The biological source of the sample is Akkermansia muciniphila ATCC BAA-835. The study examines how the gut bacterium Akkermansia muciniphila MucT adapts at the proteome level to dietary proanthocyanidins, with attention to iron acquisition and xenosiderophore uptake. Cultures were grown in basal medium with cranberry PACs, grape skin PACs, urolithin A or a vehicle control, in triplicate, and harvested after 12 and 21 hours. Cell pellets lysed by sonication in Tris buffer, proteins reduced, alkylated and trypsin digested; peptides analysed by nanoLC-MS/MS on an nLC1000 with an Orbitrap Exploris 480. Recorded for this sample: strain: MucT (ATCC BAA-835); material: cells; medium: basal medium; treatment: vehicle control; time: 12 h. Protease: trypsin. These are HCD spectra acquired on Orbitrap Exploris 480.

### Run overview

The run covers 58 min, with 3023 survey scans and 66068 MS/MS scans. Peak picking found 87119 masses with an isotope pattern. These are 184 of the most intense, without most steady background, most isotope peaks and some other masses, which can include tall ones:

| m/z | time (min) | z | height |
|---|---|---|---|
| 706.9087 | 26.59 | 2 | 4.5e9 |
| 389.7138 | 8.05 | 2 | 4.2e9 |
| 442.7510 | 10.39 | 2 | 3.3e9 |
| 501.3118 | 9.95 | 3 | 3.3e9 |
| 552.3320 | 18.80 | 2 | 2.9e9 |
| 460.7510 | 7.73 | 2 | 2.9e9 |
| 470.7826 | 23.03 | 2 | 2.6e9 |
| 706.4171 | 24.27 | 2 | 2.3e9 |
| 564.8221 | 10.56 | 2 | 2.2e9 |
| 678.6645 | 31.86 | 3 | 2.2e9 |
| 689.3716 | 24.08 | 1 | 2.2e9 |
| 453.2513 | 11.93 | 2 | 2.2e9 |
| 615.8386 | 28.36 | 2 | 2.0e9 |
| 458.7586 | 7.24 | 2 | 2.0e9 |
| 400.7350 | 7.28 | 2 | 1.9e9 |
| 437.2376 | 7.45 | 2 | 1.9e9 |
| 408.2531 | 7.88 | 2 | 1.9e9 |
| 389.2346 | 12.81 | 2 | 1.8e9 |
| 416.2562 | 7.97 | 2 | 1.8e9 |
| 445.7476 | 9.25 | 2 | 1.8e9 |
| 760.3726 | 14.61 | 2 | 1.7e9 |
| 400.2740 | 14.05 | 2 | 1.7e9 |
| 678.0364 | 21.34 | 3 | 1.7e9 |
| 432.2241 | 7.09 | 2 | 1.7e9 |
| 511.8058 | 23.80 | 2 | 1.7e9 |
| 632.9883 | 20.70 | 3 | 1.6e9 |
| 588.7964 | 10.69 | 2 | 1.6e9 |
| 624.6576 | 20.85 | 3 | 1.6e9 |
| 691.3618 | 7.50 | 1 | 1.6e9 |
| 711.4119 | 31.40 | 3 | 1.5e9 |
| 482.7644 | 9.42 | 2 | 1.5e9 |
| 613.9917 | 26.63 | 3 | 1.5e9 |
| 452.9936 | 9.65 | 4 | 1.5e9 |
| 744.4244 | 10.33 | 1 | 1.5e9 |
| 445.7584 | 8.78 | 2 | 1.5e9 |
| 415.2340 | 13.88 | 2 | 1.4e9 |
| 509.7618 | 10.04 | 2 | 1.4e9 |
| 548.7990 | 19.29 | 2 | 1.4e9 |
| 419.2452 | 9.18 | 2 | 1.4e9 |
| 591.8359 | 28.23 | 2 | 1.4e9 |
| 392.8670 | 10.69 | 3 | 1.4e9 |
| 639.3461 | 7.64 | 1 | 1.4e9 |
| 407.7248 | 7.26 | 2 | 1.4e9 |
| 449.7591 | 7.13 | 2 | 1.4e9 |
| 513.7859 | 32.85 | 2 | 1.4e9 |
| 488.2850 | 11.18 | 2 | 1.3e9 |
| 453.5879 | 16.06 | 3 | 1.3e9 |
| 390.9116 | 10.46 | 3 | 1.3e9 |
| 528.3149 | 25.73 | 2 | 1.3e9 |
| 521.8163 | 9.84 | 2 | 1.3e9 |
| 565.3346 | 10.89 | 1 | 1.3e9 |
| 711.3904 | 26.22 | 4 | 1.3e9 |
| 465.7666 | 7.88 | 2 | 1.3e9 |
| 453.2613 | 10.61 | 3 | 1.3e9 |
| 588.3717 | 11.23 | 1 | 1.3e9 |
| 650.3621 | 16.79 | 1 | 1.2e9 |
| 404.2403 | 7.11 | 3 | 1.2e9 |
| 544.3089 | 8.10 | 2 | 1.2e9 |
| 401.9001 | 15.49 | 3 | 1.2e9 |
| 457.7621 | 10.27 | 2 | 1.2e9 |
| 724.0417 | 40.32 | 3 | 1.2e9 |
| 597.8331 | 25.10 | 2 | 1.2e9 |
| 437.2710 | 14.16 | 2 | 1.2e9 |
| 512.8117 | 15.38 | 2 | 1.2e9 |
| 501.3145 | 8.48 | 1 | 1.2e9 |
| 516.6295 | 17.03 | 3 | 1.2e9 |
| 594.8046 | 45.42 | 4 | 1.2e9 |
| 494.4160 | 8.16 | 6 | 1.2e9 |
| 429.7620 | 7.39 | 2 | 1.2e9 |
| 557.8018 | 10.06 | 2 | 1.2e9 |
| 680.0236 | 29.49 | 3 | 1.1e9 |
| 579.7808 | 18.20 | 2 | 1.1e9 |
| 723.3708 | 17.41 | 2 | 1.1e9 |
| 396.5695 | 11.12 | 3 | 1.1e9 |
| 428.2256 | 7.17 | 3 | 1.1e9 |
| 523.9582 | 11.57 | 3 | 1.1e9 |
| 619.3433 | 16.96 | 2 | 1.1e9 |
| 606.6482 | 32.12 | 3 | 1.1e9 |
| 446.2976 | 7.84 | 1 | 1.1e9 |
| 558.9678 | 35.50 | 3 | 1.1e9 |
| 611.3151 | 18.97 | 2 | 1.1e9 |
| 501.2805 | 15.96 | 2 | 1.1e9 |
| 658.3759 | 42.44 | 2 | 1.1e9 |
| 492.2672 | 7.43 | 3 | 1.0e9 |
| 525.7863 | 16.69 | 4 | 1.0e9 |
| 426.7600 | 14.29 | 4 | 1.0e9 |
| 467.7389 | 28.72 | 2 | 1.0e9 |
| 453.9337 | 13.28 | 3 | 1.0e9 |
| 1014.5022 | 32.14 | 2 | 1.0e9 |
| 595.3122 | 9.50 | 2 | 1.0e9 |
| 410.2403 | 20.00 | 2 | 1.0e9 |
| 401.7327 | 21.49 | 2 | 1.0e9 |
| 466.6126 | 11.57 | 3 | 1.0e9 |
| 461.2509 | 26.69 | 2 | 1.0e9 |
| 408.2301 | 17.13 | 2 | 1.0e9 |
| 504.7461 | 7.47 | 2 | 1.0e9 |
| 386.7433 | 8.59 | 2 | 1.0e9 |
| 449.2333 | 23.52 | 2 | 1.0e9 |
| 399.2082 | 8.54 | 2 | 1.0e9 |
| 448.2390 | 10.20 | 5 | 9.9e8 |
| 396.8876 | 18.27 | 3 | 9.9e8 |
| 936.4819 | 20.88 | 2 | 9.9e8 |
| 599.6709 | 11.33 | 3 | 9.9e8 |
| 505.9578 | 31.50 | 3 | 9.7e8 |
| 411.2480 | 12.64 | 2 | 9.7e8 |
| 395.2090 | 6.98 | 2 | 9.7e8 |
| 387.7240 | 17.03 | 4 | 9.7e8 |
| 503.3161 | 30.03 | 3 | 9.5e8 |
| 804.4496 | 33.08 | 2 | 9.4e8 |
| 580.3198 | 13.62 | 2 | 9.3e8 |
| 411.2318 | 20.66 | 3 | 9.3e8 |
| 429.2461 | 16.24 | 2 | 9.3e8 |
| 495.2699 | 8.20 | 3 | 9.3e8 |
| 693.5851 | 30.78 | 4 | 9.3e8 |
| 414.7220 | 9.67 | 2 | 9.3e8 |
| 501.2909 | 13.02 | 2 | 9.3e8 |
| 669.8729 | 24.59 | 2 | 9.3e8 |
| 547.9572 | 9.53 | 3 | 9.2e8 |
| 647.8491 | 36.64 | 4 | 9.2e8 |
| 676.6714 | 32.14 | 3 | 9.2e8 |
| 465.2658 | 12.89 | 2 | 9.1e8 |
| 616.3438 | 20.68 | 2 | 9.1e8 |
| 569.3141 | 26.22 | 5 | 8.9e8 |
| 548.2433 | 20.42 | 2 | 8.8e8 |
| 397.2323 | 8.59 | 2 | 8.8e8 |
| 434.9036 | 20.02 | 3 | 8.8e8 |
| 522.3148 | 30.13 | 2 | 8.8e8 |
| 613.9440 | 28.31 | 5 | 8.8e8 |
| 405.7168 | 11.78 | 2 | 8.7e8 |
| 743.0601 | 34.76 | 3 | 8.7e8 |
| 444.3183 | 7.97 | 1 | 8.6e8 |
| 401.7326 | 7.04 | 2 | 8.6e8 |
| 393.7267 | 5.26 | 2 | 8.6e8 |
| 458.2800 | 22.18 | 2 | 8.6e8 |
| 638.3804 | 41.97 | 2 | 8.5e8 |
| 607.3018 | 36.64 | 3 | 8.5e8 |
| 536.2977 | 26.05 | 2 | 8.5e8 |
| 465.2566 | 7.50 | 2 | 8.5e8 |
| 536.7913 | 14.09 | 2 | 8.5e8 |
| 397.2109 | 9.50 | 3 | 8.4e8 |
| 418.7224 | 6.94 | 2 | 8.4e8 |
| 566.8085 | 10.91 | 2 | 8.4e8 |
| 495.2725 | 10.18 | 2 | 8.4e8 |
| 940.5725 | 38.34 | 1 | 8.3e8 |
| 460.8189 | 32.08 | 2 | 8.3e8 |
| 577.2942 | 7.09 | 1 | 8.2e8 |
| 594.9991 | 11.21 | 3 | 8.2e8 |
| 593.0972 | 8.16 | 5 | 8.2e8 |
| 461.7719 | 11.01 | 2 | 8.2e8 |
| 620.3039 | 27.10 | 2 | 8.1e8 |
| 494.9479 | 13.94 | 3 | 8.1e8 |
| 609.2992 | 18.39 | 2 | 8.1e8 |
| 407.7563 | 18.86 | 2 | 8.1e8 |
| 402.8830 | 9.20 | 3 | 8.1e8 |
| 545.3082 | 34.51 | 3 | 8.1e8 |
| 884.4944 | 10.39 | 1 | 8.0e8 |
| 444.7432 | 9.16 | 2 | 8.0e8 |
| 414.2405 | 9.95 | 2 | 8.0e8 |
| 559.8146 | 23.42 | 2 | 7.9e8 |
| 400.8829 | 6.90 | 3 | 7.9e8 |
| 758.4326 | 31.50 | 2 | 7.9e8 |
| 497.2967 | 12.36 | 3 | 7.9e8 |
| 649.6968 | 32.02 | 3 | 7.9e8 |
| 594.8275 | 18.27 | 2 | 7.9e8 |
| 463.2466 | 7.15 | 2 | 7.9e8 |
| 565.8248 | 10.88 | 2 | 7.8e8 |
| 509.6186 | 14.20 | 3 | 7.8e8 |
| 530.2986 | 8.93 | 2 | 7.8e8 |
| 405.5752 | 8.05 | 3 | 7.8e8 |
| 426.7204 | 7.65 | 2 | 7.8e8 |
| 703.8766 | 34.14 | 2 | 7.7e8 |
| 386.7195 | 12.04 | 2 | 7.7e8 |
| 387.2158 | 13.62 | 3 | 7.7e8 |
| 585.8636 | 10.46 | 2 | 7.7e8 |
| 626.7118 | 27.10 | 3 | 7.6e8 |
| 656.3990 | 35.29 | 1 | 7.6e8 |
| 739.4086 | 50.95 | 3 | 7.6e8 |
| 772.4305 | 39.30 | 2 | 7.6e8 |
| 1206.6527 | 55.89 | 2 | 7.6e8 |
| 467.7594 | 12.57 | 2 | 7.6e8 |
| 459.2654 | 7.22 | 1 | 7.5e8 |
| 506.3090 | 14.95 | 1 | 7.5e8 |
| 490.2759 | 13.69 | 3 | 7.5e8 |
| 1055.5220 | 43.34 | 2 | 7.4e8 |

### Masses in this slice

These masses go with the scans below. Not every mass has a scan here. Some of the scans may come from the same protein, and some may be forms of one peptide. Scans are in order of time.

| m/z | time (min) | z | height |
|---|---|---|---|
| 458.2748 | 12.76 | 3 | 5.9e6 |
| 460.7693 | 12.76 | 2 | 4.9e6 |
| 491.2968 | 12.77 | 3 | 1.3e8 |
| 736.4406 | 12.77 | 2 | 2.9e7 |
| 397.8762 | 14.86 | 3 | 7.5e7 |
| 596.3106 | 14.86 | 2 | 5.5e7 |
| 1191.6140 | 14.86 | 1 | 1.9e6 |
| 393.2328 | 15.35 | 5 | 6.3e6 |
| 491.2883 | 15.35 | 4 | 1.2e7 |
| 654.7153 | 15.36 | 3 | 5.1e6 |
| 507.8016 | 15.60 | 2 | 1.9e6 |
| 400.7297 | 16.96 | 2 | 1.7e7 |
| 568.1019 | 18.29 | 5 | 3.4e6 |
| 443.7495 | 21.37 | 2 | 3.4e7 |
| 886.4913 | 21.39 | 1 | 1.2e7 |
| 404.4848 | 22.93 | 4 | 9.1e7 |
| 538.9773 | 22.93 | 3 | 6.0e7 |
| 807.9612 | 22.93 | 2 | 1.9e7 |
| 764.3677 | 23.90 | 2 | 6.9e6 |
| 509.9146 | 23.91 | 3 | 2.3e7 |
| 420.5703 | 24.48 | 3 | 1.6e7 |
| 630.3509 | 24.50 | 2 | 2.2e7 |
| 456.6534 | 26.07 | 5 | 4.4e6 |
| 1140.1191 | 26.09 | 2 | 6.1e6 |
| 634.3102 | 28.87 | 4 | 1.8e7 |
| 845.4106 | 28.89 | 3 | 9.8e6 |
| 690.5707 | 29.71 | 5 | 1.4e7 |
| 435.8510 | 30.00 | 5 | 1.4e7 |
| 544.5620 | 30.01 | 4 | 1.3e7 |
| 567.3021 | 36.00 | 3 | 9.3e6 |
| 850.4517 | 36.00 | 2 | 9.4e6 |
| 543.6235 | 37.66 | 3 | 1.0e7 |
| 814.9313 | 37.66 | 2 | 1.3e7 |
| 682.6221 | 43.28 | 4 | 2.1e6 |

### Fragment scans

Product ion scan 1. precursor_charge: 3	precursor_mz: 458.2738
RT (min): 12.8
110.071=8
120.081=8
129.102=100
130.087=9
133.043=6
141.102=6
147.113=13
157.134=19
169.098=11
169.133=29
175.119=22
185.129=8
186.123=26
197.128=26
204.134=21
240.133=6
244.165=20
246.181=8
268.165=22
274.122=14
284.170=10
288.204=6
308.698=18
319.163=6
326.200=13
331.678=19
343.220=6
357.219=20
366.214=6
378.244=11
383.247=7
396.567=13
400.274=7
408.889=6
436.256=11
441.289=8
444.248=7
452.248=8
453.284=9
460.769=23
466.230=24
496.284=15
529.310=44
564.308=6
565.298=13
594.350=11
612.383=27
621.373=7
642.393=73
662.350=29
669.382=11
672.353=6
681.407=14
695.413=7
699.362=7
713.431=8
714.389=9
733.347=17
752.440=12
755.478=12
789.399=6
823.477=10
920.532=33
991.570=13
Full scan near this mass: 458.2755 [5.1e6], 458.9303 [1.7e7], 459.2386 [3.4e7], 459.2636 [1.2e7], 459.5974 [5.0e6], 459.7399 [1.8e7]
Candidates, best first: {"GKPVAPAAGQLVHK": 0.99}
Assigned peaks:
  147.11 y1
  284.17 y2
  681.41 y6
  752.44 y7
  823.48 y8
  920.53 y9
  460.77 y9^2
  991.57 y10
  496.28 y10^2
  594.35 y12^2
  396.57 y12^3
  186.12 b2
  453.28 b5
  621.37 b7
  129.10 y1-H2O
  130.09 y1-NH3
  366.21 y3-NH3
  169.10 b2-NH3
  436.26 b5-NH3
  240.13 APA internal
  268.17 PVA internal
  110.07 H immonium

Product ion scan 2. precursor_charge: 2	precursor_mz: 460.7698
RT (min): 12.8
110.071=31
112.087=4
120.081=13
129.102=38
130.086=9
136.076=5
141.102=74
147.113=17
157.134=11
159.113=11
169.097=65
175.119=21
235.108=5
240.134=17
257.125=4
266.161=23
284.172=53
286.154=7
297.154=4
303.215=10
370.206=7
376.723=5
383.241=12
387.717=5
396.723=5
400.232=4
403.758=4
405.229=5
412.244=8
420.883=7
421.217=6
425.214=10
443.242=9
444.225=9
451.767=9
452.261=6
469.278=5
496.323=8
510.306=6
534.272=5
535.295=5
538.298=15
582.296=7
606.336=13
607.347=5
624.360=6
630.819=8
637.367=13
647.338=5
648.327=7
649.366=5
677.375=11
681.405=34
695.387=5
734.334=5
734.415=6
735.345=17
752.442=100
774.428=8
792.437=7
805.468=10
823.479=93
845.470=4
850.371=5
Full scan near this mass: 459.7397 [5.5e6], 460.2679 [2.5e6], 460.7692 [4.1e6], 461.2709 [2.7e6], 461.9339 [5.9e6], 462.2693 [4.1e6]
Relative to scan 1, the neutral mass is about 452.27 Da lighter. The two peak together, so the shorter may have broken off the longer in the ion source. The peaks in common include that scan's y1, y2, y6, y7 and y8. Shifted by that mass: scan 1's b7 to 169.10 (b2 here).
Candidates, best first: {"PAAGQLVHK": 0.99}
Assigned peaks:
  147.11 y1
  284.17 y2
  383.24 y3
  496.32 y4
  681.41 y6
  752.44 y7
  376.72 y7^2
  823.48 y8
  412.24 y8^2
  169.10 b2
  240.13 b3
  297.15 b4
  425.21 b5
  538.30 b6
  637.37 b7
  774.43 b8
  387.72 b8^2
  129.10 y1-H2O
  130.09 y1-NH3
  266.16 y2-H2O
  141.10 a2
  510.31 a6
  451.77 parent-H2O^2
  257.13 AGQ internal
  370.21 AGQL internal
  110.07 H immonium

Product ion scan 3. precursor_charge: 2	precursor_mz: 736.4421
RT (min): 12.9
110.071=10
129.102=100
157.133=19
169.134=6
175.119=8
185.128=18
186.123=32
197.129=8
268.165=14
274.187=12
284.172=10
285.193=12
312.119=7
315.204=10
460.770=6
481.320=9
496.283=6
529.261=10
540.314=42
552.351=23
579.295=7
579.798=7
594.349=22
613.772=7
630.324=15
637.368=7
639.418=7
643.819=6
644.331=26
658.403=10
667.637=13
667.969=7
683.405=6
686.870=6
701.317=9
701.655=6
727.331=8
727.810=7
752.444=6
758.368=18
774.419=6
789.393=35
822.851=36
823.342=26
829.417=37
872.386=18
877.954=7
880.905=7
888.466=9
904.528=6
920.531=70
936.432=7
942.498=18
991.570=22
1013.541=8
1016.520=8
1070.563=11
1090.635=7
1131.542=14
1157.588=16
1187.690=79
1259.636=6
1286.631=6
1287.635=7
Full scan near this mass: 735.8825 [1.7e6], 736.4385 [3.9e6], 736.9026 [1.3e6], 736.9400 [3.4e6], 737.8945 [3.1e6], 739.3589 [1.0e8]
Relative to scan 1, this peptide measures about 99.07 Da heavier. The two peak together, so the shorter may have broken off the longer in the ion source. Recurring here: that scan's y2, y7, y9, y9^2, y10 and y12^2. Shifted by that mass: scan 1's b2 to 285.19 (b3 here), b5 to 552.35 (b6 here).
Candidates, best first: {"VGKPVAPAAGQLVHK": 0.99}
Assigned peaks:
  284.17 y2
  752.44 y7
  920.53 y9
  460.77 y9^2
  991.57 y10
  1090.64 y11
  1187.69 y12
  594.35 y12^2
  658.40 y13^2
  285.19 b3
  552.35 b6
  268.17 b3-NH3
  129.10 a2
  110.07 H immonium
Probably co-isolated: ALESGAIANPDEKR (2+), giving y1 175.12, b2 185.13, b6 529.26, y7 829.42, y8 942.50, y9 1013.54, y10 1070.56, y11 1157.59, y12 1286.63

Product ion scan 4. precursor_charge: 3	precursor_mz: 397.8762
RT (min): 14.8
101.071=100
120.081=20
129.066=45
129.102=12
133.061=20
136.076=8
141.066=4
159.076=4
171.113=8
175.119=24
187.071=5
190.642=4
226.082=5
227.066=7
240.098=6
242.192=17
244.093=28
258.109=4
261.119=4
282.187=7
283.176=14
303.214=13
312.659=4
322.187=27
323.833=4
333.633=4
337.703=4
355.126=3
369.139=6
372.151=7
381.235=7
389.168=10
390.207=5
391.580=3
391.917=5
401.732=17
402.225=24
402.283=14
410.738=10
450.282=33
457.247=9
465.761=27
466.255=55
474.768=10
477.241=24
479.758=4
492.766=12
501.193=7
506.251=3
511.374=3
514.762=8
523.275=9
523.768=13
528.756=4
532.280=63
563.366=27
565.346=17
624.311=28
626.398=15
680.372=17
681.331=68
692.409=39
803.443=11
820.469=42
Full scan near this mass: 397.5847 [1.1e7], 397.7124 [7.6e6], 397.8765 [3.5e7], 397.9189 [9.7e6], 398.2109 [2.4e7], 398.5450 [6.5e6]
Candidates, best first: {"GADQQEIKFR": 0.99}
Assigned peaks:
  175.12 y1
  322.19 y2
  450.28 y3
  563.37 y4
  282.19 y4^2
  692.41 y5
  820.47 y6
  410.74 y6^2
  474.77 y7^2
  532.28 y8^2
  129.07 b2
  244.09 b3
  372.15 b4
  337.70 y5-H2O^2
  803.44 y6-NH3
  401.73 y6-H2O^2
  402.23 y6-NH3^2
  465.76 y7-H2O^2
  466.26 y7-NH3^2
  523.28 y8-H2O^2
  523.77 y8-NH3^2
  226.08 b3-H2O
  355.13 b4-NH3
  101.07 a2
  159.08 AD-CO internal
  187.07 AD internal
  240.10 QE-H2O internal
  258.11 QE internal
  501.19 DQQE internal
  120.08 F immonium
Probably co-isolated: RKLLDYVKR (3+), giving y2 303.21, y3 402.28, b4 511.37, y4 565.35, b5 626.40, y5 680.37

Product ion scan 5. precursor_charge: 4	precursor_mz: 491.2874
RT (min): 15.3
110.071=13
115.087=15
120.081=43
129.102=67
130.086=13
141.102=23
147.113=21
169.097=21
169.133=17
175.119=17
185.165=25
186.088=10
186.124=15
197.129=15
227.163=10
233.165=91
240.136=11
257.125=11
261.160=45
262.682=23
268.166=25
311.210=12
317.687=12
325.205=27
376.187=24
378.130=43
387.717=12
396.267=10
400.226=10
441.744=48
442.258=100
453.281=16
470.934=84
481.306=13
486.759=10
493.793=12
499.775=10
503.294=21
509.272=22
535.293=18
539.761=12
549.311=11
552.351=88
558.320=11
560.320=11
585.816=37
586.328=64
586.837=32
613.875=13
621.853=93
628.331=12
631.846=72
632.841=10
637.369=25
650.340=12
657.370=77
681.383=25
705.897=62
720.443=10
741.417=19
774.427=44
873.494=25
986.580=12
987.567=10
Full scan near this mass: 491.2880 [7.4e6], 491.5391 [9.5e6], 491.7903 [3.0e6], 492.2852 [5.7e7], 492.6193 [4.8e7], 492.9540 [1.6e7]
Compared with scan 3, this peptide measures about 490.25 Da heavier. Shared peaks include that scan's b6. Moved by the same mass, divided by the ion's charge: that scan's y2 to 774.43 (y7 here), y9^2 to 705.90 (y14^2 here).
Candidates, best first: {"VGKPVAPAAGQLVHKGSFAK": 0.99}
Assigned peaks:
  147.11 y1
  509.27 y5
  637.37 y6
  774.43 y7
  387.72 y7^2
  873.49 y8
  986.58 y9
  493.79 y9^2
  586.33 y11^2
  621.85 y12^2
  657.37 y13^2
  705.90 y14^2
  470.93 y14^3
  741.42 y15^2
  552.35 b6
  325.21 b7^2
  720.44 b8
  130.09 y1-NH3
  549.31 y10-NH3^2
  268.17 b3-NH3
  129.10 a2
  141.10 AP-CO internal
  169.10 AP internal
  169.13 PV-CO internal
  186.09 GQ internal
  186.12 GK internal
  197.13 PV internal
  240.14 APA internal
  257.13 AGQ internal
  110.07 H immonium
  120.08 F immonium

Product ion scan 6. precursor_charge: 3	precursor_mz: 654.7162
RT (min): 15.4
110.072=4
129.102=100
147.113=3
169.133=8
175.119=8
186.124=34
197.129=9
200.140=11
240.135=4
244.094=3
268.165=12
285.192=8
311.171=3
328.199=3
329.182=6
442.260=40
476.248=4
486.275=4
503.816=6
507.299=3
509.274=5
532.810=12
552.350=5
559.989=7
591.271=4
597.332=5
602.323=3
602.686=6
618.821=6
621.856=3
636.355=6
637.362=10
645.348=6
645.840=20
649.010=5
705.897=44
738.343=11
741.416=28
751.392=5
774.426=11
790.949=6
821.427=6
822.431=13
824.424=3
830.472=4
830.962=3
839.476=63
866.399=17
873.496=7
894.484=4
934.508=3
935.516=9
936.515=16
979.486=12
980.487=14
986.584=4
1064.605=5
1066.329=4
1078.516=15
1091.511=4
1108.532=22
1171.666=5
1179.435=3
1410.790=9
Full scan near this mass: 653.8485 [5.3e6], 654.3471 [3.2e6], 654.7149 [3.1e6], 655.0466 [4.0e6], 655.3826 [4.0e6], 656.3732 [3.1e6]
Same neutral mass as scan 5, at another charge and at about the same time. Recurring here: that scan's y5, y6, y7, y8, y9, y12^2, y14^2 and y15^2.
Candidates, best first: {"VGKPVAPAAGQLVHKGSFAK": 0.99}
Assigned peaks:
  147.11 y1
  509.27 y5
  637.36 y6
  774.43 y7
  873.50 y8
  986.58 y9
  1171.67 y11
  621.86 y12^2
  1410.79 y14
  705.90 y14^2
  741.42 y15^2
  790.95 y16^2
  839.48 y17^2
  559.99 y17^3
  602.69 y18^3
  285.19 b3
  552.35 b6
  200.14 y2-H2O
  830.96 y17-NH3^2
  268.17 b3-NH3
  129.10 a2
  169.13 PV-CO internal
  186.12 GK internal
  197.13 PV internal
  240.14 APA internal
  311.17 APAA internal
  110.07 H immonium

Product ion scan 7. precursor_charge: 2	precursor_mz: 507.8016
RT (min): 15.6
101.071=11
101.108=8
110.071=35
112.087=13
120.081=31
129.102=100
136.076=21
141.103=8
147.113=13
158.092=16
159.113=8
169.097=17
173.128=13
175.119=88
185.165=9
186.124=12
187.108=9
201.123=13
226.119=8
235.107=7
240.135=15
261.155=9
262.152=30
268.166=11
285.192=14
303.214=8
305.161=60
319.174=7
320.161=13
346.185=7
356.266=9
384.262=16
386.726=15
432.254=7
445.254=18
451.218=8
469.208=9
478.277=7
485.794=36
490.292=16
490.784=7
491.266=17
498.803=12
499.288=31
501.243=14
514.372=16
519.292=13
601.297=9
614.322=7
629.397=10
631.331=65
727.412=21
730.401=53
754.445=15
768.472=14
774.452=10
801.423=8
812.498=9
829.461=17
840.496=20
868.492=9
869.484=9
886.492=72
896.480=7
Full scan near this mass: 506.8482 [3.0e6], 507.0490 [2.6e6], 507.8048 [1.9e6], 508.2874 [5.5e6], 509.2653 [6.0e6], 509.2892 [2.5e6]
Candidates, best first: {"KGVVWVNGR": 0.90}
Assigned peaks:
  175.12 y1
  346.19 y3
  445.25 y4
  631.33 y5
  730.40 y6
  829.46 y7
  886.49 y8
  186.12 b2
  285.19 b3
  384.26 b4
  158.09 y1-NH3
  169.10 b2-NH3
  268.17 b3-NH3
  101.11 a1
  356.27 a4
  499.29 parent-NH3^2
  112.09 R-NH3 immonium

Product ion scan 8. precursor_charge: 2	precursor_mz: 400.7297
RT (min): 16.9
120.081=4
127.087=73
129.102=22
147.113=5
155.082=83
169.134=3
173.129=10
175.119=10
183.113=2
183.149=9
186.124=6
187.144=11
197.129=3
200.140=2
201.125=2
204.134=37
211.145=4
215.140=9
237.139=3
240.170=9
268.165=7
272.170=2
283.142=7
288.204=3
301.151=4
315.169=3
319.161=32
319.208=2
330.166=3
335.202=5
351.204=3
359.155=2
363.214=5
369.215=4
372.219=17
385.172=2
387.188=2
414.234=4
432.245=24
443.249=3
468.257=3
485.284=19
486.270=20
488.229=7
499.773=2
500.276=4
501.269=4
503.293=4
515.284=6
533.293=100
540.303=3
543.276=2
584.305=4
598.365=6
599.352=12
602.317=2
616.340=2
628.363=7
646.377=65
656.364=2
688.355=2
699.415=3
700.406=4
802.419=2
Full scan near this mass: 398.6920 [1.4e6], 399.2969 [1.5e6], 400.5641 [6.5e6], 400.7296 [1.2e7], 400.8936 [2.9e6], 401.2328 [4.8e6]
Candidates, best first: {"GPITLDGK": 0.99}
Assigned peaks:
  147.11 y1
  204.13 y2
  319.16 y3
  432.25 y4
  533.29 y5
  646.38 y6
  372.22 y7^2
  155.08 b2
  268.17 b3
  369.22 b4
  129.10 y1-H2O
  186.12 y2-H2O
  301.15 y3-H2O
  414.23 y4-H2O
  515.28 y5-H2O
  628.36 y6-H2O
  363.21 y7-H2O^2
  351.20 b4-H2O
  127.09 a2
  240.17 a3
  183.15 PI-CO internal
  187.14 IT-CO internal
  197.13 IT-H2O internal
  211.15 PI internal
  215.14 IT internal
  330.17 TLD internal
  387.19 TLDG internal
  443.25 ITLD internal
  540.30 PITLD internal

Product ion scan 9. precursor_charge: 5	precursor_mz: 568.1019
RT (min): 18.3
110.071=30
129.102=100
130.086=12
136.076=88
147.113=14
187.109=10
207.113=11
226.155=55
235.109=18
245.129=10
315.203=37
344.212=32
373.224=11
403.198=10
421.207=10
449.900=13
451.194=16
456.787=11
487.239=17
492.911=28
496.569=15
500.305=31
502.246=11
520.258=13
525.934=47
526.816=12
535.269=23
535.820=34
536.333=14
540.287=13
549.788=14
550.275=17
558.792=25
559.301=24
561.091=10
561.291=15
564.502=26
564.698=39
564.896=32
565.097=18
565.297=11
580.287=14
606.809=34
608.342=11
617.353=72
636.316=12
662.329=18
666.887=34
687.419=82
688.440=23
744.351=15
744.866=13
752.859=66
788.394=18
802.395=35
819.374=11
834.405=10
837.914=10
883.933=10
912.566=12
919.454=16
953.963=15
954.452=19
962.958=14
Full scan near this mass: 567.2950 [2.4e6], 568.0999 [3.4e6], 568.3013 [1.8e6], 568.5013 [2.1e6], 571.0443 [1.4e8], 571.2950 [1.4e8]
Candidates, best first: {"QDRENGRIKDYEVYASPKPFKPAK": 0.90}
Assigned peaks:
  147.11 y1
  315.20 y3
  687.42 y6
  344.21 y6^2
  912.57 y8
  456.79 y8^2
  500.31 y9^2
  535.82 y10^2
  617.35 y11^2
  666.89 y12^2
  606.81 b10^2
  752.86 b12^2
  502.25 b12^3
  802.40 b13^2
  535.27 b13^3
  883.93 b14^2
  919.45 b15^2
  962.96 b16^2
  129.10 y1-H2O
  130.09 y1-NH3
  526.82 y10-H2O^2
  608.34 y11-H2O^2
  540.29 b9-H2O^2
  744.35 b12-NH3^2
  953.96 b16-H2O^2
  954.45 b16-NH3^2
  564.50 parent-H2O^5
  564.70 parent-NH3^5
  207.11 YA-CO internal
  226.16 PK internal
  235.11 YA internal
  245.13 PF internal
  373.22 KPF internal
  421.21 VYAS internal
  136.08 Y immonium
  564.90 parent-NH3^5 isotope
  565.10 parent-NH3^5 2nd isotope
  565.30 parent-NH3^5 3rd isotope

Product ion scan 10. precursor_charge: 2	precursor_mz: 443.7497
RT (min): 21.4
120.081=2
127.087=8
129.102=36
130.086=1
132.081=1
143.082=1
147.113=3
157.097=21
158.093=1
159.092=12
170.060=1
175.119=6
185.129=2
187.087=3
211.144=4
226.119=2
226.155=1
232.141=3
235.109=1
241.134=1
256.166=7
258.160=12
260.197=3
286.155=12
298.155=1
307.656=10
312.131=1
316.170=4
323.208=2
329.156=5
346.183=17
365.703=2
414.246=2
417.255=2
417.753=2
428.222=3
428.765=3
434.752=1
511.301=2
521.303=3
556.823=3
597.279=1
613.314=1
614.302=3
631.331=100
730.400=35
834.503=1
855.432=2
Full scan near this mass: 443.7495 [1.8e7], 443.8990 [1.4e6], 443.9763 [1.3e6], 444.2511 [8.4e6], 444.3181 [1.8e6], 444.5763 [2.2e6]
Relative to scan 7, this peptide measures about 128.10 Da lighter. Shared peaks include that scan's y1, y3, y5 and y6. Moved by the same mass: that scan's b4 to 256.17 (b3 here).
Candidates, best first: {"GVVWVNGR": 0.98}
Assigned peaks:
  175.12 y1
  232.14 y2
  346.18 y3
  631.33 y5
  316.17 y5^2
  730.40 y6
  365.70 y6^2
  157.10 b2
  256.17 b3
  158.09 y1-NH3
  329.16 y3-NH3
  428.22 y4-NH3
  614.30 y5-NH3
  307.66 y5-NH3^2
  129.10 a2
  258.16 VW-CO internal
  286.16 VW internal
  159.09 W immonium

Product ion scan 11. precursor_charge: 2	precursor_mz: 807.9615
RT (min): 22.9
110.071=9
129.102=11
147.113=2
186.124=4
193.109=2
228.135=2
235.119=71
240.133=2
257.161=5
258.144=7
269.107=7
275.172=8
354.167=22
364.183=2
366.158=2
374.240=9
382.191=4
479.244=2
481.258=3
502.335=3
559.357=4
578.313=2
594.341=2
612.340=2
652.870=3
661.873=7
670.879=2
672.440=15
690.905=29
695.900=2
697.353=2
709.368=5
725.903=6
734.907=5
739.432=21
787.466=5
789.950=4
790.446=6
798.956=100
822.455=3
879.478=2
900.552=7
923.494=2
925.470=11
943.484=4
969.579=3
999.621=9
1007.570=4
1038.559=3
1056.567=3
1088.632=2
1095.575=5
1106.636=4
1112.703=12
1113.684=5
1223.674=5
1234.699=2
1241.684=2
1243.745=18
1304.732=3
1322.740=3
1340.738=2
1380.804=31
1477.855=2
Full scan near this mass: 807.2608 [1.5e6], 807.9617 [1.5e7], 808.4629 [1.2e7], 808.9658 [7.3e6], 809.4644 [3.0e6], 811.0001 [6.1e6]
Candidates, best first: {"HPHMIVLDLGKVQK": 0.99}
Assigned peaks:
  147.11 y1
  275.17 y2
  374.24 y3
  502.34 y4
  559.36 y5
  672.44 y6
  787.47 y7
  900.55 y8
  999.62 y9
  1112.70 y10
  1243.75 y11
  1380.80 y12
  690.91 y12^2
  1477.86 y13
  739.43 y13^2
  235.12 b2
  943.48 b8
  1056.57 b9
  1241.68 b11
  670.88 b12^2
  734.91 b13^2
  129.10 y1-H2O
  257.16 y2-H2O
  258.14 y2-NH3
  354.17 b3-H2O
  925.47 b8-H2O
  1038.56 b9-H2O
  1095.58 b10-H2O
  1223.67 b11-H2O
  612.34 b11-H2O^2
  1322.74 b12-H2O
  661.87 b12-H2O^2
  725.90 b13-H2O^2
  798.96 parent-H2O^2
  186.12 GK internal
  228.14 VQ internal
  269.11 HM internal
  366.16 PHM internal
  382.19 HMI internal
  479.24 PHMI internal
  481.26 HMIV internal
  578.31 PHMIV internal
  110.07 H immonium

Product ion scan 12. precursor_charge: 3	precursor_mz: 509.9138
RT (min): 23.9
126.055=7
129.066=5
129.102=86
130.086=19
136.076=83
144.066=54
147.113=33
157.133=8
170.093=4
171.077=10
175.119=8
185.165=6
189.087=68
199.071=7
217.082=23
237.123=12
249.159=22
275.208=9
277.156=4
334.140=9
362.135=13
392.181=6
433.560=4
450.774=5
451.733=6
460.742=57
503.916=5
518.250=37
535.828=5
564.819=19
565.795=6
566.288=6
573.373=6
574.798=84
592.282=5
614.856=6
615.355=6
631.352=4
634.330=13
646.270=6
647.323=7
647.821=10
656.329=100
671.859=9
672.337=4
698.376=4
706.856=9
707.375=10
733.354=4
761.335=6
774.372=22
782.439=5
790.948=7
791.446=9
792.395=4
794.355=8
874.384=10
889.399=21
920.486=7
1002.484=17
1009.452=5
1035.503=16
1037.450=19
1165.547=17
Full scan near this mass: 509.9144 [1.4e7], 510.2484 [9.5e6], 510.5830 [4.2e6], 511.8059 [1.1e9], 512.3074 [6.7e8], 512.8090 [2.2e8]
Candidates, best first: {"DTYLDMRDGWKK": 0.99}
Assigned peaks:
  147.11 y1
  275.21 y2
  460.74 y7^2
  1035.50 y8
  574.80 y9^2
  656.33 y10^2
  706.86 y11^2
  217.08 b2
  129.10 y1-H2O
  130.09 y1-NH3
  451.73 y7-H2O^2
  565.80 y9-H2O^2
  566.29 y9-NH3^2
  647.32 y10-H2O^2
  647.82 y10-NH3^2
  199.07 b2-H2O
  362.14 b3-H2O
  189.09 a2
  249.16 YL-CO internal
  277.16 YL internal
  392.18 YLD internal
  136.08 Y immonium

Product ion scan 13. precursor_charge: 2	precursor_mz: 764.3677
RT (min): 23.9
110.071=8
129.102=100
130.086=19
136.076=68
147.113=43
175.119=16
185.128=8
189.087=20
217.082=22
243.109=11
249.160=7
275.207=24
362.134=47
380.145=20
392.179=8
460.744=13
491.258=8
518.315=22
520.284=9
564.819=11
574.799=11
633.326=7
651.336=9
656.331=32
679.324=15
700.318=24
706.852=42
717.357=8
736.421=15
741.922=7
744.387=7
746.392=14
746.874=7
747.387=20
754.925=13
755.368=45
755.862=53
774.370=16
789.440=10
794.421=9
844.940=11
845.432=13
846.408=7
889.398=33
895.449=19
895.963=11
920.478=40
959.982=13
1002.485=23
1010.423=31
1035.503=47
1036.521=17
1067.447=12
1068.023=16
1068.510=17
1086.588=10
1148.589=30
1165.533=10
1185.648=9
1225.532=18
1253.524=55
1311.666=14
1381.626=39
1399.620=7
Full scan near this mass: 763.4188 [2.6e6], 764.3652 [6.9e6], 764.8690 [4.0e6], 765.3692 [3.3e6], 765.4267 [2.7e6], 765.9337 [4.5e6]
The same neutral mass as scan 12, in a different charge state and at about the same time. The peaks in common include that scan's b2, y1, y2, y7^2, y8, y9^2, y10^2 and y11^2.
Candidates, best first: {"DTYLDMRDGWKK": 0.99}
Assigned peaks:
  147.11 y1
  275.21 y2
  518.32 y4
  789.44 y6
  920.48 y7
  460.74 y7^2
  1035.50 y8
  1148.59 y9
  574.80 y9^2
  1311.67 y10
  656.33 y10^2
  706.85 y11^2
  217.08 b2
  380.15 b3
  1010.42 b8
  1067.45 b9
  1253.52 b10
  1381.63 b11
  129.10 y1-H2O
  130.09 y1-NH3
  362.13 b3-H2O
  189.09 a2
  1225.53 a10
  755.37 parent-H2O^2
  755.86 parent-NH3^2
  392.18 YLD internal
  136.08 Y immonium

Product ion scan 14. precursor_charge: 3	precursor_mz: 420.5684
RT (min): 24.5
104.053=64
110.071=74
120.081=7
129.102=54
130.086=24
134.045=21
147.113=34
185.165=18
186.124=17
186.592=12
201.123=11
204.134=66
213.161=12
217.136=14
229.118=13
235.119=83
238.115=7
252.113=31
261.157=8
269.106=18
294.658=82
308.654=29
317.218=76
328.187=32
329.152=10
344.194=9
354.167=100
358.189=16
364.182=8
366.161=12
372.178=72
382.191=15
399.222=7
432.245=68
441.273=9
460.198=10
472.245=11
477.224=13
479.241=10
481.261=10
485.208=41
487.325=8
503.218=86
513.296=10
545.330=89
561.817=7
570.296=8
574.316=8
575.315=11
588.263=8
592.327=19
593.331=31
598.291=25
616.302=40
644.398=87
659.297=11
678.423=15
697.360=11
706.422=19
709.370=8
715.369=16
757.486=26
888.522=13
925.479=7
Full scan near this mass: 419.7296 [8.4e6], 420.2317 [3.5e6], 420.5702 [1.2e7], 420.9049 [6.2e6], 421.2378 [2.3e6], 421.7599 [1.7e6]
Compared with scan 11, the neutral mass is about 355.23 Da lighter. The peaks in common include scan 11's b2 and y1. Shifted by that mass: that scan's y5 to 204.13 (y2 here), y6 to 317.22 (y3 here), y7 to 432.25 (y4 here), y8 to 545.33 (y5 here), y9 to 644.40 (y6 here).
Candidates, best first: {"HPHMIVLDLGK": 0.99}
Assigned peaks:
  147.11 y1
  204.13 y2
  317.22 y3
  432.25 y4
  545.33 y5
  644.40 y6
  757.49 y7
  888.52 y8
  513.30 y9^2
  561.82 y10^2
  235.12 b2
  372.18 b3
  186.59 b3^2
  503.22 b4
  252.11 b4^2
  616.30 b5
  308.65 b5^2
  715.37 b6
  358.19 b6^2
  472.25 b8^2
  129.10 y1-H2O
  130.09 y1-NH3
  186.12 y2-H2O
  354.17 b3-H2O
  485.21 b4-H2O
  598.29 b5-H2O
  697.36 b6-H2O
  925.48 b8-H2O
  185.17 IV-CO internal
  201.12 LD-CO internal
  213.16 IV internal
  229.12 LD internal
  269.11 HM internal
  328.19 VLD internal
  366.16 PHM internal
  382.19 HMI internal
  399.22 LDLG internal
  441.27 IVLD internal
  479.24 PHMI internal
  481.26 HMIV internal
  104.05 M immonium
  110.07 H immonium

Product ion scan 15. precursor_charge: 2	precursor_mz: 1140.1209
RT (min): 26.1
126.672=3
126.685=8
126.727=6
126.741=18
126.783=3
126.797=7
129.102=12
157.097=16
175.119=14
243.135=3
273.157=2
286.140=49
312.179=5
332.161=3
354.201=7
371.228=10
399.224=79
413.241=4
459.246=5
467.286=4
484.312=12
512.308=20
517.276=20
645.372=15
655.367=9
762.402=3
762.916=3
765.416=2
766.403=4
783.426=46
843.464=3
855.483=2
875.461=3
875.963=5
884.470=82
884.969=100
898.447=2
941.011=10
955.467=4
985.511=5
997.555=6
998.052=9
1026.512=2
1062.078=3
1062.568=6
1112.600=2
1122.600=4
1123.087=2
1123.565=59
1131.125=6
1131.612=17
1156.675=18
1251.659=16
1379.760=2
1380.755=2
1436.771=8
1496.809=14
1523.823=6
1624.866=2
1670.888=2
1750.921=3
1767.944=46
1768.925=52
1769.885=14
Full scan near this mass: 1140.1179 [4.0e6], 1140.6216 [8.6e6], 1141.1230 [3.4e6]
Candidates, best first: {"GVELIPFSGKKPAGDQPVFHR": 0.50, "GVELLPFSGKKPAGDQPVFHR": 0.50}
Assigned peaks for the leading candidate:
  175.12 y1
  312.18 y2
  459.25 y3
  655.37 y5
  783.43 y6
  898.45 y7
  955.47 y8
  1026.51 y9
  1123.57 y10
  1251.66 y11
  1379.76 y12
  1436.77 y13
  1523.82 y14
  762.40 y14^2
  1670.89 y15
  1767.94 y16
  884.47 y16^2
  941.01 y17^2
  997.56 y18^2
  1062.08 y19^2
  157.10 b2
  286.14 b3
  399.22 b4
  512.31 b5
  843.46 b8
  1156.68 b11
  1496.81 b15
  1624.87 b16
  766.40 y6-NH3
  1750.92 y16-NH3
  875.46 y16-H2O^2
  875.96 y16-NH3^2
  129.10 a2
  371.23 a4
  484.31 a5
  1131.13 parent-H2O^2
  1131.61 parent-NH3^2
  243.14 EL internal
  273.16 SGK internal
  332.16 PFS internal
  517.28 PFSGK internal
  645.37 PFSGKK internal
  884.97 y16^2 isotope
  998.05 y18^2 isotope
  1380.76 y12 isotope

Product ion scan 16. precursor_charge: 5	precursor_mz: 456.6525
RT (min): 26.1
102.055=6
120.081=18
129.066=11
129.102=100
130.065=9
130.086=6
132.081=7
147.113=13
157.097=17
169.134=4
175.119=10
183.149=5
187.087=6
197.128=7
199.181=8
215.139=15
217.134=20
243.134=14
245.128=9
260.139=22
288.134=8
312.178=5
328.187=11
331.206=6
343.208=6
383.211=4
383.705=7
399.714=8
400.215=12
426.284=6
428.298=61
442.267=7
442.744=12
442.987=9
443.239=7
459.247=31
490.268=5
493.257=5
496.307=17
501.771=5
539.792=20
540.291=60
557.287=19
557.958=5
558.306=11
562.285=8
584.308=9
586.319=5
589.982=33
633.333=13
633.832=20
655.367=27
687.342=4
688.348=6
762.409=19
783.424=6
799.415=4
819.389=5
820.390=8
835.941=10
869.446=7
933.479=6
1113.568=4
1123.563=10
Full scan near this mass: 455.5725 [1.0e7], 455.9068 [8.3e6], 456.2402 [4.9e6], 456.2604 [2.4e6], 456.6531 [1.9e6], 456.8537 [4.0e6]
Candidates, best first: {"GVELIPFSGKKPAGDQPVFHR": 0.50, "GVELLPFSGKKPAGDQPVFHR": 0.50}
Assigned peaks for the leading candidate:
  175.12 y1
  312.18 y2
  459.25 y3
  655.37 y5
  328.19 y5^2
  783.42 y6
  1123.56 y10
  562.29 y10^2
  762.41 y14^2
  835.94 y15^2
  589.98 y16^3
  157.10 b2
  383.71 y6-NH3^2
  129.10 a2
  102.06 E immonium
  120.08 F immonium

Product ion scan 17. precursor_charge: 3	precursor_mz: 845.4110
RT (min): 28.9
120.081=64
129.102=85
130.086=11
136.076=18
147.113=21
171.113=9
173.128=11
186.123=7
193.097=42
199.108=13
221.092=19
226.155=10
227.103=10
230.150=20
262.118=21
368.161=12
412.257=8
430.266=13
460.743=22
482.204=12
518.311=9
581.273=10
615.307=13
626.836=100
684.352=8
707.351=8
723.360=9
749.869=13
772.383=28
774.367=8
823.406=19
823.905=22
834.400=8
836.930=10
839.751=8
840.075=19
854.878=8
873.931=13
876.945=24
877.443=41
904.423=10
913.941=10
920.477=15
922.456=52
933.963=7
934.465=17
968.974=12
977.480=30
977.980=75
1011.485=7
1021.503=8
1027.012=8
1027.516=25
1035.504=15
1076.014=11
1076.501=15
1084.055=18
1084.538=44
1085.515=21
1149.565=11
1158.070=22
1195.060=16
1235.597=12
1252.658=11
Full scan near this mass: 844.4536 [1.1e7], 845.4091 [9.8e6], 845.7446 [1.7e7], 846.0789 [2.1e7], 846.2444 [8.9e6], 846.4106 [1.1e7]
Against scan 13, this peptide measures about 1006.49 Da heavier. The peaks in common include that scan's y1, y4, y7, y7^2 and y8.
Candidates, best first: {"GYFNVSNPKDTYLDMRDGWKK": 0.99}
Assigned peaks:
  147.11 y1
  518.31 y4
  920.48 y7
  460.74 y7^2
  1035.50 y8
  876.95 y14^2
  933.96 y15^2
  977.48 y16^2
  1027.01 y17^2
  221.09 b2
  368.16 b3
  482.20 b4
  581.27 b5
  129.10 y1-H2O
  130.09 y1-NH3
  968.97 y16-NH3^2
  193.10 a2
  120.08 F immonium
  136.08 Y immonium
  877.44 y14^2 isotope

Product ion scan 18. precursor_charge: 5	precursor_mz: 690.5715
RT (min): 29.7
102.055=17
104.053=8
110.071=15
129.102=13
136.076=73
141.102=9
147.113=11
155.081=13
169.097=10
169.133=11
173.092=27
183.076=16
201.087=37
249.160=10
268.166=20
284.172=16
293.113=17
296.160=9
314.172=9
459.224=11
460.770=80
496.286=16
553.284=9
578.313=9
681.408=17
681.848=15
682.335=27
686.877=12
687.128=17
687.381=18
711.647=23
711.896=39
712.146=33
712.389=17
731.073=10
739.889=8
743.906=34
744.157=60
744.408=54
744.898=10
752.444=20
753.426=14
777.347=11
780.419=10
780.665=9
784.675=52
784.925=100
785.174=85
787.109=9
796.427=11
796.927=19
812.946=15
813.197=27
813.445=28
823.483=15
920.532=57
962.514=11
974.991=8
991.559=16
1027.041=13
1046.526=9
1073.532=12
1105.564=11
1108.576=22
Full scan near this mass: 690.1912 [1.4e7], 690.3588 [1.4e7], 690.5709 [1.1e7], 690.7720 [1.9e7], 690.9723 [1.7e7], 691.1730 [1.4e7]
Relative to scan 3, this peptide measures about 1976.95 Da heavier. Recurring here: scan 3's y2, y7, y9, y9^2 and y10.
Candidates, best first: {"EAIYEVNRDPAMADVFRVGKPVAPAAGQLVHK": 0.90}
Assigned peaks:
  147.11 y1
  284.17 y2
  681.41 y6
  752.44 y7
  823.48 y8
  920.53 y9
  460.77 y9^2
  991.56 y10
  496.29 y10^2
  731.07 y21^3
  787.11 y23^3
  201.09 b2
  314.17 b3
  129.10 y1-H2O
  183.08 b2-H2O
  296.16 b3-H2O
  459.22 b4-H2O
  102.06 a1
  173.09 a2
  268.17 PVA internal
  104.05 M immonium
  110.07 H immonium
  136.08 Y immonium

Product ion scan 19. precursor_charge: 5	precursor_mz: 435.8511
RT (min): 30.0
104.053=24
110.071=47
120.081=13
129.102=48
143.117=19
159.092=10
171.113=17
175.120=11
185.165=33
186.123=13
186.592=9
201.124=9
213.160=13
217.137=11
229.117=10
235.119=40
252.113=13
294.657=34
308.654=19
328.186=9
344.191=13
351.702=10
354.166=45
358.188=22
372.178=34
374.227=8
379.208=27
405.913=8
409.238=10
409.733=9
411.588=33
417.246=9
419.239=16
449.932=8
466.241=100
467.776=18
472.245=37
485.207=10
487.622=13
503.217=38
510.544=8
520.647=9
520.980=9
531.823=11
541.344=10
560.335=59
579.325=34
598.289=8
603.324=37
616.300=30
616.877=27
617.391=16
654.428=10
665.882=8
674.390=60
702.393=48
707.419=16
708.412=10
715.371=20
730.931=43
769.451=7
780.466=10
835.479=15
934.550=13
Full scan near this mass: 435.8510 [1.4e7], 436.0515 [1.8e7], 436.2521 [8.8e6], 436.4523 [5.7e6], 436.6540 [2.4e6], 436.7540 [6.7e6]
Compared with scan 11, the neutral mass is about 560.31 Da heavier. Shared peaks include that scan's b2. Moved by the same mass: that scan's y1 to 707.42 (y6 here), y2 to 835.48 (y7 here), y3 to 934.55 (y8 here).
Candidates, best first: {"HPHMIVLDLGKVQKLSGFR": 0.99}
Assigned peaks:
  175.12 y1
  379.21 y3
  466.24 y4
  579.33 y5
  707.42 y6
  835.48 y7
  934.55 y8
  467.78 y8^2
  531.82 y9^2
  560.34 y10^2
  616.88 y11^2
  411.59 y11^3
  674.39 y12^2
  449.93 y12^3
  730.93 y13^2
  487.62 y13^3
  780.47 y14^2
  520.65 y14^3
  235.12 b2
  372.18 b3
  186.59 b3^2
  503.22 b4
  252.11 b4^2
  616.30 b5
  308.65 b5^2
  715.37 b6
  358.19 b6^2
  472.25 b8^2
  409.24 y7-H2O^2
  409.73 y7-NH3^2
  665.88 y12-NH3^2
  354.17 b3-H2O
  485.21 b4-H2O
  598.29 b5-H2O
  143.12 LG-CO internal
  171.11 LG internal
  185.17 IV-CO internal
  186.12 GK internal
  201.12 LS internal
  213.16 IV internal
  229.12 LD internal
  328.19 VLD internal
  104.05 M immonium
  110.07 H immonium
  120.08 F immonium
  520.98 y14^3 isotope

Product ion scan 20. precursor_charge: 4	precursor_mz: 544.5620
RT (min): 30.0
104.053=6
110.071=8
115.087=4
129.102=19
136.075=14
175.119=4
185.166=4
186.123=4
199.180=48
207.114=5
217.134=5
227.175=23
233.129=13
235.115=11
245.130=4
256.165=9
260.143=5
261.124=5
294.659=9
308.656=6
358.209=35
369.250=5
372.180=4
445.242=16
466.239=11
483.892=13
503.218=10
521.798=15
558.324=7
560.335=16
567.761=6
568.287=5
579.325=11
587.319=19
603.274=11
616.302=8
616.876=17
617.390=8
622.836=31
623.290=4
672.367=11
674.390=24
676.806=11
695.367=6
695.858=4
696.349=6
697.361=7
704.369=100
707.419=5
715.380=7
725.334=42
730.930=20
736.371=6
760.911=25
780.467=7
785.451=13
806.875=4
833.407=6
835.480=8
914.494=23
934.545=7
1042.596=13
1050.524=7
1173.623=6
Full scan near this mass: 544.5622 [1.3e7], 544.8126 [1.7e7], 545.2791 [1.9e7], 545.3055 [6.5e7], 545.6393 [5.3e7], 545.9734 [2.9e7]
The same neutral mass as scan 19, at another charge and at about the same time. Recurring here: scan 19's y6, y7, y8, y10^2, y11^2, y12^2, y13^2 and y14^2.
Candidates, best first: {"HPHMIVLDLGKVQKLSGFR": 0.99}
Assigned peaks:
  175.12 y1
  466.24 y4
  579.33 y5
  707.42 y6
  835.48 y7
  934.55 y8
  560.34 y10^2
  616.88 y11^2
  674.39 y12^2
  730.93 y13^2
  780.47 y14^2
  372.18 b3
  503.22 b4
  616.30 b5
  308.66 b5^2
  697.36 b6-H2O
  104.05 M immonium
  110.07 H immonium
Probably co-isolated: ILYAMKELNLSPGGK (3+), giving b2 227.18, y4 358.21, y5 445.24, y6 558.32, y7 672.37, y8 785.45, y9 914.49, y11 1173.62

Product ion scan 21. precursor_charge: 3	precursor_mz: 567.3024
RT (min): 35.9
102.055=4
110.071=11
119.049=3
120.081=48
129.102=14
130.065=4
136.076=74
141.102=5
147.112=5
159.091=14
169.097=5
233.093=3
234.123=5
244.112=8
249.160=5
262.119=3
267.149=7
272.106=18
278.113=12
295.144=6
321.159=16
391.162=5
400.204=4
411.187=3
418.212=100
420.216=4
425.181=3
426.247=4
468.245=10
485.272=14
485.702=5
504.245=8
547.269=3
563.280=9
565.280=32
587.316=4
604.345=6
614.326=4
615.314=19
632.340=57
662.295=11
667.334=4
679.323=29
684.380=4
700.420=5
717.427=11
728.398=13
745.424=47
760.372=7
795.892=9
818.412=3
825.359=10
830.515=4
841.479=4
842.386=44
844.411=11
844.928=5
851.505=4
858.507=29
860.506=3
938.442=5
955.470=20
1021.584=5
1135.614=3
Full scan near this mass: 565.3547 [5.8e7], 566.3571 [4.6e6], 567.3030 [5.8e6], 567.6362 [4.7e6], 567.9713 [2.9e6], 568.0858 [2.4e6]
Candidates, best first: {"KLENFLIYNFPC(pam)K": 0.90}
Assigned peaks:
  147.11 y1
  321.16 y2
  418.21 y3
  565.28 y4
  679.32 y5
  842.39 y6
  955.47 y7
  485.27 b4
  632.34 b5
  745.42 b6
  858.51 b7
  1135.61 b9
  129.10 y1-H2O
  400.20 y3-H2O
  547.27 y4-H2O
  662.30 y5-NH3
  825.36 y6-NH3
  938.44 y7-NH3
  468.25 b4-NH3
  614.33 b5-H2O
  615.31 b5-NH3
  728.40 b6-NH3
  841.48 b7-NH3
  604.35 a5
  717.43 a6
  830.52 a7
  234.12 NF-CO internal
  244.11 PC(pam)-CO internal
  262.12 NF internal
  272.11 PC(pam) internal
  278.11 YN internal
  391.16 ENF internal
  425.18 YNF internal
  504.25 LENF internal
  102.06 E immonium
  120.08 F immonium
  136.08 Y immonium

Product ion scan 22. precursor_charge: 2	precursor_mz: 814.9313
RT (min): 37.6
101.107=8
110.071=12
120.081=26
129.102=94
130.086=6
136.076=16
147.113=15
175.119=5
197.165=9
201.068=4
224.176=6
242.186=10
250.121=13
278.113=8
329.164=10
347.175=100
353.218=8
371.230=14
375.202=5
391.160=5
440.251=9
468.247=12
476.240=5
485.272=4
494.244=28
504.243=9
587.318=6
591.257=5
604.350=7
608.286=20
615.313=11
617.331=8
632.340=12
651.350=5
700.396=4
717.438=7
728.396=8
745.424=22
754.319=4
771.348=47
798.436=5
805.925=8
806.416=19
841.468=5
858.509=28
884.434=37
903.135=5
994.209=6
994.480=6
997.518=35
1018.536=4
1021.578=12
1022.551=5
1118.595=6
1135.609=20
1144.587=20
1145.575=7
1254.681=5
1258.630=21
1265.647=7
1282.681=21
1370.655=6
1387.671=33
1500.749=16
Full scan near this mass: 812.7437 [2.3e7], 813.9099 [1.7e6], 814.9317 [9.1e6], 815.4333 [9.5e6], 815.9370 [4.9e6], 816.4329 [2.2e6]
Compared with scan 21, the neutral mass is about 71.04 Da lighter. The peaks in common include that scan's b4, b5, b6, b7, b9 and y1. Shifted by that mass: scan 21's y2 to 250.12, y3 to 347.18, y4 to 494.24, y5 to 608.29, y6 to 771.35.
Candidates, best first: {"KLENFLIYNFPCK": 0.99}
Assigned peaks:
  147.11 y1
  250.12 y2
  347.18 y3
  494.24 y4
  608.29 y5
  771.35 y6
  884.43 y7
  997.52 y8
  1144.59 y9
  1258.63 y10
  1387.67 y11
  1500.75 y12
  242.19 b2
  371.23 b3
  485.27 b4
  632.34 b5
  745.42 b6
  858.51 b7
  1021.58 b8
  1135.61 b9
  1282.68 b10
  129.10 y1-H2O
  130.09 y1-NH3
  329.16 y3-H2O
  591.26 y5-NH3
  754.32 y6-NH3
  1370.66 y11-NH3
  224.18 b2-H2O
  353.22 b3-H2O
  468.25 b4-NH3
  615.31 b5-NH3
  728.40 b6-NH3
  1118.60 b9-NH3
  1265.65 b10-NH3
  101.11 a1
  604.35 a5
  1254.68 a10
  805.93 parent-H2O^2
  806.42 parent-NH3^2
  201.07 PC internal
  278.11 YN internal
  375.20 NFL internal
  391.16 ENF internal
  504.24 LENF internal
  120.08 F immonium
  136.08 Y immonium

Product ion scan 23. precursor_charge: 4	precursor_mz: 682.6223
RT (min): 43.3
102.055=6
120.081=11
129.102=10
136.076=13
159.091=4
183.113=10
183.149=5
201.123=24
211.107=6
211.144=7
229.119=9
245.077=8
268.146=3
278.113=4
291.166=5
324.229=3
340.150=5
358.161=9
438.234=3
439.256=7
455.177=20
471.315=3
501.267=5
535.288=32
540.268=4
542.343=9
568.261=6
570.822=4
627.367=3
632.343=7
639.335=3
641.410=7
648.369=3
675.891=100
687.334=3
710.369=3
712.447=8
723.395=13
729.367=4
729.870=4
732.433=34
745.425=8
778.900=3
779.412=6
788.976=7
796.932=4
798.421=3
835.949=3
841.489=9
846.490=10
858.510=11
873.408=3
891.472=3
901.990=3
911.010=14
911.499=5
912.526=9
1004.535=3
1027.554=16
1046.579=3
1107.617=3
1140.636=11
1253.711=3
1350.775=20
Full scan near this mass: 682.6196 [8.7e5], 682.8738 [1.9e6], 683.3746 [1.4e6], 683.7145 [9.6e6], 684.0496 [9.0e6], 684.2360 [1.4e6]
Candidates, best first: {"KLENFLIYNFPC(pam)KGVELIPFSGK": 0.20, "KLENFLIYNFPC(pam)KGVELLPFSGK": 0.20}
Assigned peaks for the leading candidate:
  291.17 y3
  438.23 y4
  535.29 y5
  268.15 y5^2
  648.37 y6
  1046.58 y10
  723.40 y13^2
  796.93 y14^2
  632.34 b5
  745.43 b6
  858.51 b7
  129.10 y1-H2O
  211.11 y4-NH3^2
  841.49 b7-NH3
  1004.54 b8-NH3
  324.23 LIP internal
  102.06 E immonium
  120.08 F immonium
  136.08 Y immonium

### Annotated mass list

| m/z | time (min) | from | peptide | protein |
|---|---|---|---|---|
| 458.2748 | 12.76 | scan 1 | GKPVAPAAGQLVHK | Beta-galactosidase (B2UM60) |
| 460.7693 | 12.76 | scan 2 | PAAGQLVHK | Beta-galactosidase (B2UM60) |
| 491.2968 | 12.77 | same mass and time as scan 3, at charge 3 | VGKPVAPAAGQLVHK | Beta-galactosidase (B2UM60) |
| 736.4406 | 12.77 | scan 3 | VGKPVAPAAGQLVHK | Beta-galactosidase (B2UM60) |
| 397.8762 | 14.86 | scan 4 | GADQQEIKFR | Beta-galactosidase (B2UM60) |
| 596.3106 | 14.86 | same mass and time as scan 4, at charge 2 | GADQQEIKFR | Beta-galactosidase (B2UM60) |
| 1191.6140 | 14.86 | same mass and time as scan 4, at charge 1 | GADQQEIKFR | Beta-galactosidase (B2UM60) |
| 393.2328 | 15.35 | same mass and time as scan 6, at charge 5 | VGKPVAPAAGQLVHKGSFAK | Beta-galactosidase (B2UM60) |
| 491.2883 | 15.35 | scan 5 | VGKPVAPAAGQLVHKGSFAK | Beta-galactosidase (B2UM60) |
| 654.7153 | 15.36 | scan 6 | VGKPVAPAAGQLVHKGSFAK | Beta-galactosidase (B2UM60) |
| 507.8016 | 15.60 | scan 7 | KGVVWVNGR | Beta-galactosidase (B2UM60) |
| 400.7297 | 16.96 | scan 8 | GPITLDGK | Beta-galactosidase (B2UM60) |
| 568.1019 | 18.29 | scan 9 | QDRENGRIKDYEVYASPKPFKPAK | Beta-galactosidase (B2UM60) |
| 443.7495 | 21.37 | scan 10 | GVVWVNGR | Beta-galactosidase (B2UM60) |
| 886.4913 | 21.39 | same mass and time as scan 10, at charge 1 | GVVWVNGR | Beta-galactosidase (B2UM60) |
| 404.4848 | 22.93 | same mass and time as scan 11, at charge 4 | HPHMIVLDLGKVQK | Beta-galactosidase (B2UM60) |
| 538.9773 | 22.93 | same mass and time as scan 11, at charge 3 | HPHMIVLDLGKVQK | Beta-galactosidase (B2UM60) |
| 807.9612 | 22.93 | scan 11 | HPHMIVLDLGKVQK | Beta-galactosidase (B2UM60) |
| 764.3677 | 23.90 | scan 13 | DTYLDMRDGWKK | Beta-galactosidase (B2UM60) |
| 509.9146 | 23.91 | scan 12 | DTYLDMRDGWKK | Beta-galactosidase (B2UM60) |
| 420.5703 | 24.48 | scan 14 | HPHMIVLDLGK | Beta-galactosidase (B2UM60) |
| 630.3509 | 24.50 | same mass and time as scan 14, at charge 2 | HPHMIVLDLGK | Beta-galactosidase (B2UM60) |
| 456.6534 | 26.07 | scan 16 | GVELIPFSGKKPAGDQPVFHR (I or L uncertain) | Beta-galactosidase (B2UM60) |
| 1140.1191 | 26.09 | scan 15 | GVELIPFSGKKPAGDQPVFHR (I or L uncertain) | Beta-galactosidase (B2UM60) |
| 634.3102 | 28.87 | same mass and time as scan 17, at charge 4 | GYFNVSNPKDTYLDMRDGWKK | Beta-galactosidase (B2UM60) |
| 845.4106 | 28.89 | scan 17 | GYFNVSNPKDTYLDMRDGWKK | Beta-galactosidase (B2UM60) |
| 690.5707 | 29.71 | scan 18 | EAIYEVNRDPAMADVFRVGKPVAPAAGQLVHK | Beta-galactosidase (B2UM60) |
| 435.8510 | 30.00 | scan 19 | HPHMIVLDLGKVQKLSGFR | Beta-galactosidase (B2UM60) |
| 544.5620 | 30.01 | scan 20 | HPHMIVLDLGKVQKLSGFR | Beta-galactosidase (B2UM60) |
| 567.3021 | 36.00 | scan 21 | KLENFLIYNFPC(pam)K | Beta-galactosidase (B2UM60) |
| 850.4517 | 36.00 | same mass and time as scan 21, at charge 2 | KLENFLIYNFPC(pam)K | Beta-galactosidase (B2UM60) |
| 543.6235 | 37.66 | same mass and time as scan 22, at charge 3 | KLENFLIYNFPCK | Beta-galactosidase (B2UM60) |
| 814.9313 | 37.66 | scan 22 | KLENFLIYNFPCK | Beta-galactosidase (B2UM60) |
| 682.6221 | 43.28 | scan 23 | KLENFLIYNFPC(pam)KGVELIPFSGK (only a guess) | Beta-galactosidase (B2UM60), if the peptide is right |

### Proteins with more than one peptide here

- Scans 1, 2, 3, 4, 5, 6, 7, 8, 9, 10, 11, 12, 13, 14, 15, 16, 17, 18, 19, 20, 21 and 22: 17 peptides of Beta-galactosidase (Amuc_1686, B2UM60). These scans cover residues 491-561, 606-652, 734-752 and 757-780 of its 780 residues. Scan 23 may belong here too.